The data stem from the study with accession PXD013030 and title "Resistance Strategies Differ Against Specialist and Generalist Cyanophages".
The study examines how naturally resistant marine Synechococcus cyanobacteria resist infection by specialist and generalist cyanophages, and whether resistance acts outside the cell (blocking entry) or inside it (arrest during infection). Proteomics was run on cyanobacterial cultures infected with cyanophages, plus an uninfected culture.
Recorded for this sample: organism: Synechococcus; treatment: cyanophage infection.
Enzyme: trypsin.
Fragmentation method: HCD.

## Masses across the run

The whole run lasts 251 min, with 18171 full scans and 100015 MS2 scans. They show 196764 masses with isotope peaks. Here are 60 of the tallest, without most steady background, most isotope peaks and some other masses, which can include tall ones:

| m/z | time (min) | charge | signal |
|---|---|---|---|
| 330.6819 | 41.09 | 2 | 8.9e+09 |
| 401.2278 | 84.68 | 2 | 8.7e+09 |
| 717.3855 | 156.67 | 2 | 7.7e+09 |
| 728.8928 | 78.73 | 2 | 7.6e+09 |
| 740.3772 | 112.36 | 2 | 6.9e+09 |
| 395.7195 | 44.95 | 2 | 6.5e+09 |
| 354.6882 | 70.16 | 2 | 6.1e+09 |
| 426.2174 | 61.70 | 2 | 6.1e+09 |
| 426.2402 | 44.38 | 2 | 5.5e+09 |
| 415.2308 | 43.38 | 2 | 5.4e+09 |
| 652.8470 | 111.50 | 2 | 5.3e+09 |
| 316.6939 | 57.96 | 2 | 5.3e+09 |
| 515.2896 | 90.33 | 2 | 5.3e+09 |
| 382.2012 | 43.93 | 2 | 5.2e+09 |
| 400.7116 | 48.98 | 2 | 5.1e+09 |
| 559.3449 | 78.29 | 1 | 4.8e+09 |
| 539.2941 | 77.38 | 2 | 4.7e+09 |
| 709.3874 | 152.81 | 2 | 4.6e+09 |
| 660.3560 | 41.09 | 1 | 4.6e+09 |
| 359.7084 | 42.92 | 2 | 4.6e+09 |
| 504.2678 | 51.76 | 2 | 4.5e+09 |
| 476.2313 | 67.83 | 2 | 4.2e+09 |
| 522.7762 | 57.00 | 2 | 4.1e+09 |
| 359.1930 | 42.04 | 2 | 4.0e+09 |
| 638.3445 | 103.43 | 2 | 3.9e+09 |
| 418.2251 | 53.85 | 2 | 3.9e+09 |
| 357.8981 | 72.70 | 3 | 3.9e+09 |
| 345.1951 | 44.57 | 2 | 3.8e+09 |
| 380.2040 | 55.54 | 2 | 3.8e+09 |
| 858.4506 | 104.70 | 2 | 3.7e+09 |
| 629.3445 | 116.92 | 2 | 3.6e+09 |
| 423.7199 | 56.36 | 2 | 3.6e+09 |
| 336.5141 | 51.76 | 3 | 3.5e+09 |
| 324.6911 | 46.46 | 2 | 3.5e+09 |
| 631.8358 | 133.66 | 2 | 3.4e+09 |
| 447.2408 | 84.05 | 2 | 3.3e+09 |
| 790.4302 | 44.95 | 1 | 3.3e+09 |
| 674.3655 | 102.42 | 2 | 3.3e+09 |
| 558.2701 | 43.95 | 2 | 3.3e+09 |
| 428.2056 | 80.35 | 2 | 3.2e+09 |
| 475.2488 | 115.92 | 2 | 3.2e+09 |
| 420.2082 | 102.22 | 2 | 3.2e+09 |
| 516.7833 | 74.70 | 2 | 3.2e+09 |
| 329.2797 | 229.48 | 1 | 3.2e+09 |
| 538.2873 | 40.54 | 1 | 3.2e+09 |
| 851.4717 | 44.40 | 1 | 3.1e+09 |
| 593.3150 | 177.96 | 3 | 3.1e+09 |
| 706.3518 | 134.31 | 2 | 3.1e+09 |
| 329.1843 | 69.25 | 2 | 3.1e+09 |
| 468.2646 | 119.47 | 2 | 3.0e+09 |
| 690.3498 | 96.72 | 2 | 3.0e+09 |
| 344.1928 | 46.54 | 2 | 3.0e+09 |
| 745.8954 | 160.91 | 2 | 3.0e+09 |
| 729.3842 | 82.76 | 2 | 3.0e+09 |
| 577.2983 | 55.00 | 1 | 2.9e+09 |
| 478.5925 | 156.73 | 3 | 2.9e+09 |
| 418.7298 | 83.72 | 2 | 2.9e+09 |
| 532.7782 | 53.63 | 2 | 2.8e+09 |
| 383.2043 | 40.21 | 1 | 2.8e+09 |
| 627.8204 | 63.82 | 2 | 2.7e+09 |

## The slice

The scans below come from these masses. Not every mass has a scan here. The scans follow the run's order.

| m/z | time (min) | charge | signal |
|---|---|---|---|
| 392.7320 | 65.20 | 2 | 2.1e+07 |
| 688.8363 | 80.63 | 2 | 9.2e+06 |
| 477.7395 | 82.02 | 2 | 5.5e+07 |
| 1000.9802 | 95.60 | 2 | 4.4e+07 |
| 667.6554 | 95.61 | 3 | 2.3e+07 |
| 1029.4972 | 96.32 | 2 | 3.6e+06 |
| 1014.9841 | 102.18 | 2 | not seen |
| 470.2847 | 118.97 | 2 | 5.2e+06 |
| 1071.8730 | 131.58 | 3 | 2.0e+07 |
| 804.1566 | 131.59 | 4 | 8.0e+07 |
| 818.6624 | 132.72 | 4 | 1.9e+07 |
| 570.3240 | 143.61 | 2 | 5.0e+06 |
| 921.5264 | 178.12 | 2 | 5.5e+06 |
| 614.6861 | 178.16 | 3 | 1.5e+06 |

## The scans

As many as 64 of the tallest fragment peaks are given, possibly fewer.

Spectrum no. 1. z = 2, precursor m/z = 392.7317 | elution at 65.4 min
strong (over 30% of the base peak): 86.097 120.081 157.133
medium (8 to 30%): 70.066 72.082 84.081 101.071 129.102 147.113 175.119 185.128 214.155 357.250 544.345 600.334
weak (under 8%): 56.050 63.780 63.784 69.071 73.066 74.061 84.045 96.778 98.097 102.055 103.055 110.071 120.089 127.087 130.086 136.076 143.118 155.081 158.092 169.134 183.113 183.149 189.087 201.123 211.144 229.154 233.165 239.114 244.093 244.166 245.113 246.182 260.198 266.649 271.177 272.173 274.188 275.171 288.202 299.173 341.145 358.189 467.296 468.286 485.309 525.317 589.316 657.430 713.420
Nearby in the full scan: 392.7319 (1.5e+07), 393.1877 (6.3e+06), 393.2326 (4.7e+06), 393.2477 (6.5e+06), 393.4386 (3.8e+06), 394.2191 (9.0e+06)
Best candidate: ALDQPLK
Confidence: 0.99
Fragment matches:
y1: 147.113
y2: 260.198
y3: 357.250
y4: 485.309
y5: 600.334
y6: 713.420
b2: 185.128
y1-H2O: 129.102
y1-NH3: 130.086
y4-H2O: 467.296
y4-NH3: 468.286
a2: 157.133
int PL-CO: 183.149
int PL: 211.144
int DQ: 244.093
int DQP: 341.145
imm P: 70.066
imm Q-NH3: 84.045
imm K-NH3: 84.081
imm L/I: 86.097
imm Q: 101.071

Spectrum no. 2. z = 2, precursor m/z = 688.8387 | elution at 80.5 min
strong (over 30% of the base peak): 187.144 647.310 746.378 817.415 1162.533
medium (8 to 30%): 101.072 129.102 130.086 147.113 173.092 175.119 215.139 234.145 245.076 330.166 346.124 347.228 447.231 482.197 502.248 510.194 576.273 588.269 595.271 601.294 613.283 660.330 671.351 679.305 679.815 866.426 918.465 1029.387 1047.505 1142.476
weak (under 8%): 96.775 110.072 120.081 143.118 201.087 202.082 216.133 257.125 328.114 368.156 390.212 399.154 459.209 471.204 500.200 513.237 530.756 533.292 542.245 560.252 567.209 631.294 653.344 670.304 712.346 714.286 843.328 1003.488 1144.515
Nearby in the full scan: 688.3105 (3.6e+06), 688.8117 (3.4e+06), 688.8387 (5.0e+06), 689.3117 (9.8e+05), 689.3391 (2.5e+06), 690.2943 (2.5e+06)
Best candidate: TIDETAVAEGGSAR
Confidence: 0.99
Fragment matches:
y1: 175.119
y4: 390.212
y5: 447.231
y6: 576.273
y7: 647.310
y8: 746.378
y9: 817.415
y10: 918.465
y11: 1047.505
y12: 1162.533
b2: 215.139
b3: 330.166
b4: 459.209
b5: 560.252
b6: 631.294
y12-H2O: 1144.515
b5-H2O: 542.245
b6-H2O: 613.283
b7-H2O: 712.346
a2: 187.144
int TA: 173.092
int AE: 201.087
int GGS: 202.082
int DE: 245.076
int DET-H2O: 328.114
int DET: 346.124

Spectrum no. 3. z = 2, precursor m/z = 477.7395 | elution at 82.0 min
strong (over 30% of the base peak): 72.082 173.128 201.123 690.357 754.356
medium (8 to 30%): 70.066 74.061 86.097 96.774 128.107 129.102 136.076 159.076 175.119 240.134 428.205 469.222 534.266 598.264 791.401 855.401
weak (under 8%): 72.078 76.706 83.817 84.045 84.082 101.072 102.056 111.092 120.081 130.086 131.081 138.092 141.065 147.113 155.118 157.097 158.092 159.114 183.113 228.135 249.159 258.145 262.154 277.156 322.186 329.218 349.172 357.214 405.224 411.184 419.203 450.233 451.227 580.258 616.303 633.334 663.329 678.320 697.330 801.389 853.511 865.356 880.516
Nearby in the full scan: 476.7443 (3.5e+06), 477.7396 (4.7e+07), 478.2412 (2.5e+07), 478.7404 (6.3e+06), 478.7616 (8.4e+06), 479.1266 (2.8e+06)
Best candidate: VTGVEM[Oxidation]FR
Confidence: 0.99
Fragment matches:
y1: 175.119
y2: 322.186
y3: 469.222
y4: 598.264
y5: 697.330
y5^2: 349.172
y6: 754.356
y7: 855.401
y7^2: 428.205
b2: 201.123
b3: 258.145
b4: 357.214
y1-NH3: 158.092
y3-CH4SO: 405.224
y4-CH4SO: 534.266
y4-H2O: 580.258
y5-CH4SO: 633.334
y6-CH4SO: 690.357
y7-CH4SO: 791.401
y7-H2O^2: 419.203
b2-H2O: 183.113
b3-H2O: 240.134
a2: 173.128
a4: 329.218
int GV-CO: 129.102
int TG-CO: 131.081
int TG-H2O: 141.065
int GV: 157.097
int TG: 159.076
imm V: 72.082
imm T: 74.061
imm E-H2O: 84.045
imm E: 102.056
imm F: 120.081

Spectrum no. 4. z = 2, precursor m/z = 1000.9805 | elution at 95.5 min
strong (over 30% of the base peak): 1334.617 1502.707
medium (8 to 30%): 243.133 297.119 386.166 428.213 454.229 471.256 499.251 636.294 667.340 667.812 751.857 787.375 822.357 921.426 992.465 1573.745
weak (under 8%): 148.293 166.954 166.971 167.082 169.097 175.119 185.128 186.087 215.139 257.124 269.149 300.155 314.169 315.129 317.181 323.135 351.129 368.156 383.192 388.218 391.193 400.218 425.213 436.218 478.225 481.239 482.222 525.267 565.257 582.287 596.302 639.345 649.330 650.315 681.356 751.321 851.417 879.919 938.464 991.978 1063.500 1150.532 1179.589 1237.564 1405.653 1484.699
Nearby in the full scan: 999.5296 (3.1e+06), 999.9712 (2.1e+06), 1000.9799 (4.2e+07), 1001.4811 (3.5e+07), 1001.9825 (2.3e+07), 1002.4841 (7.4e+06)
Best candidate: LEGQAPAPSSAAVADASSSER
Confidence: 0.99
Fragment matches:
y1: 175.119
y3: 391.193
y4: 478.225
y5: 565.257
y6: 636.294
y7: 751.321
y8: 822.357
y9: 921.426
y10: 992.465
y11: 1063.500
y12: 1150.532
y13: 1237.564
y14: 1334.617
y14^2: 667.812
y15: 1405.653
y16: 1502.707
y16^2: 751.857
y17: 1573.745
y17^2: 787.375
y19^2: 879.919
b2: 243.133
b3: 300.155
b4: 428.213
b5: 499.251
b6: 596.302
b7: 667.340
b9: 851.417
b10: 938.464
b13: 1179.589
y16-H2O: 1484.699
b5-H2O: 481.239
b5-NH3: 482.222
b7-H2O: 649.330
b7-NH3: 650.315
a2: 215.139
a4: 400.218
a5: 471.256
a7: 639.345
prec-H2O^2: 991.978
int AP: 169.097
int GQ: 186.087
int GQA: 257.124
int EGQ-H2O: 297.119
int EGQ: 315.129
int EGQA: 386.166

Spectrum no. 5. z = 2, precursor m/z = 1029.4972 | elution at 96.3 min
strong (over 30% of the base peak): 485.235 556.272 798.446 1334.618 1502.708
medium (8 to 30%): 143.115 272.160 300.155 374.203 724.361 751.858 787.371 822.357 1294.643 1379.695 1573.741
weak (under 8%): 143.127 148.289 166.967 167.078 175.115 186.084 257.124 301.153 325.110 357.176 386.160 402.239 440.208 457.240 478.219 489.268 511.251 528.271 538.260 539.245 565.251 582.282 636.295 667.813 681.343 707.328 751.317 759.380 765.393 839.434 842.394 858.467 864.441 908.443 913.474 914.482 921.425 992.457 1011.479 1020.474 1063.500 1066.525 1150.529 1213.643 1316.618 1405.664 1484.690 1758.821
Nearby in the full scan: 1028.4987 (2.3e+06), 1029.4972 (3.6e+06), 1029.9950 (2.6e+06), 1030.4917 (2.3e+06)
Best candidate: [Carbamidomethyl]-LEGQAPAPSSAAVADASSSER
Confidence: 0.30
Lower-ranked matches: LE[Carbamidomethyl]GQAPAPSSAAVADASSSER, probability 0.05
The fragments leave the site open.
Fragment matches (best match):
y4: 478.219
y5: 565.251
y6: 636.295
y7: 751.317
y8: 822.357
y9: 921.425
y10: 992.457
y11: 1063.500
y12: 1150.529
y14: 1334.618
y14^2: 667.813
y15: 1405.664
y16: 1502.708
y16^2: 751.858
y17: 1573.741
y17^2: 787.371
y19: 1758.821
b2: 300.155
b3: 357.176
b4: 485.235
b5: 556.272
b7: 724.361
b9: 908.443
b11: 1066.525
y14-H2O: 1316.618
y16-H2O: 1484.690
y18-H2O^2: 842.394
b5-H2O: 538.260
b5-NH3: 539.245
b7-NH3: 707.328
a2: 272.160
a4: 457.240
prec-H2O^2: 1020.474
int GQA: 257.124
int PAPSSA: 511.251

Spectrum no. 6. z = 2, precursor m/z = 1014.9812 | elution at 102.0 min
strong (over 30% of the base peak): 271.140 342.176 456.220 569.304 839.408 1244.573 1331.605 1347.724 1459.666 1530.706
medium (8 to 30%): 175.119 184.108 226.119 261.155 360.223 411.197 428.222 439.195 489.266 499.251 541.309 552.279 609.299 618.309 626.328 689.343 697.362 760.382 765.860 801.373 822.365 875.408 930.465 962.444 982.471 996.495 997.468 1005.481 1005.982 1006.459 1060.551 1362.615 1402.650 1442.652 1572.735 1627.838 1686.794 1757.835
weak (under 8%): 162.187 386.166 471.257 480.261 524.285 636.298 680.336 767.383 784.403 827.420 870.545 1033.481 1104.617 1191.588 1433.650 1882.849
Best candidate: LEGQAPAPS[Formyl]SAAVADASSSER
Confidence: 0.20
Lower-ranked matches: LEGQAPAPSS[Formyl]AAVADASSSER, probability 0.20
The fragments leave the site open.
Fragment matches (best match):
y1: 175.119
y6: 636.298
y8: 822.365
y14: 1362.615
y15: 1433.650
y16: 1530.706
y16^2: 765.860
y17^2: 801.373
b5: 499.251
a5: 471.257
prec-H2O^2: 1005.982
prec-NH3^2: 1006.459

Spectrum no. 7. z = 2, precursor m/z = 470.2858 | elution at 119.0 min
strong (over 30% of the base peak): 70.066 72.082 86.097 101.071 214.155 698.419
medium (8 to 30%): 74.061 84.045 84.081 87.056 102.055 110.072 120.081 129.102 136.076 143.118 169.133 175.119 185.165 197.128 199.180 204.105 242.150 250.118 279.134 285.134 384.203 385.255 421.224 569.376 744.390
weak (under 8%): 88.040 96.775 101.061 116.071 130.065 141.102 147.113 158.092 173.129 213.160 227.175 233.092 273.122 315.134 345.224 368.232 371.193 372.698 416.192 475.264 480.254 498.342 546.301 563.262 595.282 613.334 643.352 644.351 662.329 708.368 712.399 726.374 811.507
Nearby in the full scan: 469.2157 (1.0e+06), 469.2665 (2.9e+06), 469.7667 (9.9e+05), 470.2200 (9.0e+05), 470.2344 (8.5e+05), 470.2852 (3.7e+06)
Best candidate: [Carbamidomethyl]-ALEALPLR
Confidence: 0.85
Fragment matches:
y1: 175.119
y3: 385.255
y4: 498.342
y5: 569.376
y6: 698.419
y7: 811.507
b2: 242.150
b3: 371.193
y1-NH3: 158.092
y3-NH3: 368.232
a1: 101.071
a2: 214.155
imm P: 70.066
imm E-H2O: 84.045
imm L/I: 86.097
imm E: 102.055

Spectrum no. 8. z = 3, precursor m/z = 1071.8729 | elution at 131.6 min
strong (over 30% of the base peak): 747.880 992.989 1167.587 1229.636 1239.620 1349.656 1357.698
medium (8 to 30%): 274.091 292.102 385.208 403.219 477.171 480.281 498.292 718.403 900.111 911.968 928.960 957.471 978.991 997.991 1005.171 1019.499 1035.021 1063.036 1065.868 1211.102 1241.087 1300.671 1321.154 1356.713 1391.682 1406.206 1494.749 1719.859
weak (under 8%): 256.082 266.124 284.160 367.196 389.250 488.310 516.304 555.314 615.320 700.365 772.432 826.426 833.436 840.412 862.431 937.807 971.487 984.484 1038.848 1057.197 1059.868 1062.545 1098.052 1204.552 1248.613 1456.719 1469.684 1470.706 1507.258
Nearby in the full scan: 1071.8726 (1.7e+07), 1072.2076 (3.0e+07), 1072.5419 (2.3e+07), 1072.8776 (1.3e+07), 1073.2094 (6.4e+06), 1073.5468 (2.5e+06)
Best candidate: VTTTIGYGSPNKGDTAGVHGAPLGEDETVLTR
Confidence: 0.99
Fragment matches:
y3: 389.250
y6: 718.403
y7: 833.436
y9: 1019.499
y11: 1229.636
y11^2: 615.320
y12: 1300.671
y13: 1357.698
y14: 1494.749
y14^2: 747.880
y18^2: 911.968
y20^2: 997.991
y23^2: 1167.587
y24^2: 1211.102
y25^2: 1239.620
y26^2: 1321.154
y27^2: 1349.656
y28^2: 1406.206
y29^2: 1456.719
y29^3: 971.487
y30^2: 1507.258
y30^3: 1005.171
y31^3: 1038.848
b4: 403.219
b5: 516.304
b14: 1391.682
b18: 1719.859
b19^2: 928.960
b20^2: 957.471
b21^2: 992.989
b23^2: 1098.052
b26^2: 1248.613
b3-H2O: 284.160
b4-H2O: 385.208
b5-H2O: 498.292
b6-H2O: 555.314
b9-H2O: 862.431
b21-NH3^2: 984.484
a5: 488.310
prec-H2O^3: 1065.868
int HGA: 266.124

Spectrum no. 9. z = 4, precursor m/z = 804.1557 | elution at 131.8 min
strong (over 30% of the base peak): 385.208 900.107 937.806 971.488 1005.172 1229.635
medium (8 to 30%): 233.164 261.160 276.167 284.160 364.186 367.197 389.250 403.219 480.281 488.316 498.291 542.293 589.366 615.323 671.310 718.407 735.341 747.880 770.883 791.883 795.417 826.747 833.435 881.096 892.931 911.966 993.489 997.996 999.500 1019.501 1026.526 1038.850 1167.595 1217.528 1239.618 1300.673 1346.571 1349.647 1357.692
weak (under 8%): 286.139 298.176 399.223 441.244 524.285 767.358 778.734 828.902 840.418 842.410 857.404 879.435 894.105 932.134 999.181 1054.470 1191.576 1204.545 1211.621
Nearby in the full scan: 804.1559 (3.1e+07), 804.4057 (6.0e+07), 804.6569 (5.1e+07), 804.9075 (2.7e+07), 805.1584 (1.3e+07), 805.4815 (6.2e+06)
The same neutral mass as scan 8, in a different charge state and at about the same time. The peaks in common include that scan's y18^2, y20^2, y23^2, y25^2, y27^2, y29^3, y30^3 and y31^3.
Best candidate: VTTTIGYGSPNKGDTAGVHGAPLGEDETVLTR
Confidence: 0.99
Fragment matches:
y2: 276.167
y3: 389.250
y4: 488.316
y5: 589.366
y6: 718.407
y7: 833.435
y9: 1019.501
y11: 1229.635
y11^2: 615.323
y12: 1300.673
y13: 1357.692
y14^2: 747.880
y18^2: 911.966
y20^2: 997.996
y23^2: 1167.595
y23^3: 778.734
y25^2: 1239.618
y25^3: 826.747
y26^3: 881.096
y27^2: 1349.647
y27^3: 900.107
y28^3: 937.806
y29^3: 971.488
y30^3: 1005.172
y31^3: 1038.850
b4: 403.219
y11-H2O: 1211.621
b3-H2O: 284.160
b4-H2O: 385.208
b5-H2O: 498.291

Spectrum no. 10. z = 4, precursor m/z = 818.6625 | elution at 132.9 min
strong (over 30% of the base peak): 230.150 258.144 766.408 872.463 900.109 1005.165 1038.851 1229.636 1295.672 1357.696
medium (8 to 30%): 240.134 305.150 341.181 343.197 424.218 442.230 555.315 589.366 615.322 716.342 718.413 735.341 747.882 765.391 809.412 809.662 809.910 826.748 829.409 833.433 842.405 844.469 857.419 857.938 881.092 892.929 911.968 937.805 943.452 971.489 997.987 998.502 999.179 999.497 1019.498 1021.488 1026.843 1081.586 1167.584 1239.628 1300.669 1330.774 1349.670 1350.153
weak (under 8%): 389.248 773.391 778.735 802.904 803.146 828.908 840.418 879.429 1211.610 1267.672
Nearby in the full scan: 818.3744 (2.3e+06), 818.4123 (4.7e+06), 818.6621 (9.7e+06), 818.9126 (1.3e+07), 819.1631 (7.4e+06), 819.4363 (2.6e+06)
Best candidate: no confident match

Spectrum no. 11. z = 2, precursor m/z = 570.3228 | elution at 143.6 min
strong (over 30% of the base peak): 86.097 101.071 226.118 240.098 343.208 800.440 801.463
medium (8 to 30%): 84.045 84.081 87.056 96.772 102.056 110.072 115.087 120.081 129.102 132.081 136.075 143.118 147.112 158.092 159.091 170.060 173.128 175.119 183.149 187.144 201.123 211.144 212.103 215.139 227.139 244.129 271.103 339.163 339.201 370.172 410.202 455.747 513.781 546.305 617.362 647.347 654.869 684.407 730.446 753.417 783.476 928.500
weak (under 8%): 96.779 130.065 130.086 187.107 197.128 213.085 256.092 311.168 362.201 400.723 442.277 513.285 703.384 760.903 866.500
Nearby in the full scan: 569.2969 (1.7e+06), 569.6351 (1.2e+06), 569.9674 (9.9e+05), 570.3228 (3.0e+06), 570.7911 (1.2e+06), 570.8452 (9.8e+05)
Best candidate: LPQPWTGALR via the M+1 peak
Confidence: 0.99
Fragment matches:
y1: 175.119
y6: 703.384
y7: 800.440
y7^2: 400.723
y8: 928.500
y9^2: 513.285
b2: 211.144
b3: 339.201
y1-NH3: 158.092
y8-H2O^2: 455.747
a2: 183.149
imm Q-NH3: 84.045
imm L/I: 86.097
imm Q: 101.071
imm W: 159.091

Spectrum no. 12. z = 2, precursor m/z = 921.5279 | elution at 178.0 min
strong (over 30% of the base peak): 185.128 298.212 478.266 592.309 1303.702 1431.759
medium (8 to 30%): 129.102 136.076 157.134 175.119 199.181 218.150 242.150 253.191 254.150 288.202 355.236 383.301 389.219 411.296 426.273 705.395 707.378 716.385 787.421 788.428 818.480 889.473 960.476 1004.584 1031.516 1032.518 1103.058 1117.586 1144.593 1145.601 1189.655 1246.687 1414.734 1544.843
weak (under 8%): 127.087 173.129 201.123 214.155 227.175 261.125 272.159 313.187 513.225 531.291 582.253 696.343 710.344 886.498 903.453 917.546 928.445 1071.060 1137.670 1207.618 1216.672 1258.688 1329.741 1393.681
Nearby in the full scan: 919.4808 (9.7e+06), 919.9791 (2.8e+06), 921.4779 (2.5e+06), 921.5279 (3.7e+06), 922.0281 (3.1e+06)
Best candidate: ALLIQGGGQSVLLNPYKA
Confidence: 0.99
Fragment matches:
y2: 218.150
y4: 478.266
y5: 592.309
y6: 705.395
y7: 818.480
y8: 917.546
y9: 1004.584
y11: 1189.655
y12: 1246.687
y13: 1303.702
y14: 1431.759
y14^2: 716.385
y15: 1544.843
b2: 185.128
b3: 298.212
b4: 411.296
b12: 1137.670
y2-NH3: 201.123
y14-NH3: 1414.734
y14-H2O^2: 707.378
a2: 157.134
a4: 383.301
int LL-CO: 199.181
int IQ-CO: 214.155
int LL: 227.175
int IQ: 242.150
int PY: 261.125
int LIQ: 355.236
int PYK: 389.219
imm Y: 136.076

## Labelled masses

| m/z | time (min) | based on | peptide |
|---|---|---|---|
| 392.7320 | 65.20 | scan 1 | ALDQPLK |
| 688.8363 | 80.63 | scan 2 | TIDETAVAEGGSAR |
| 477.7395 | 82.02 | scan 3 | VTGVEM[Oxidation]FR |
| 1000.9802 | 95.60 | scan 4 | LEGQAPAPSSAAVADASSSER |
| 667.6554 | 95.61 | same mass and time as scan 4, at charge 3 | LEGQAPAPSSAAVADASSSER |
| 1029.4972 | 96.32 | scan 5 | [Carbamidomethyl]-LEGQAPAPSSAAVADASSSER (only a guess) |
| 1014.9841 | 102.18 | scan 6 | LEGQAPAPS[Formyl]SAAVADASSSER (only a guess) |
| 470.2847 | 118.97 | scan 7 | [Carbamidomethyl]-ALEALPLR |
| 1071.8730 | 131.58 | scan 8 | VTTTIGYGSPNKGDTAGVHGAPLGEDETVLTR |
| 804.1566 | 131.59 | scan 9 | VTTTIGYGSPNKGDTAGVHGAPLGEDETVLTR |
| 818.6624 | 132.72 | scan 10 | unknown |
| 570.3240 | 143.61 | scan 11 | LPQPWTGALR via the M+1 peak |
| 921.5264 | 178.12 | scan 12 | ALLIQGGGQSVLLNPYKA |
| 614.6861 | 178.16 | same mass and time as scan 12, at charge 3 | ALLIQGGGQSVLLNPYKA |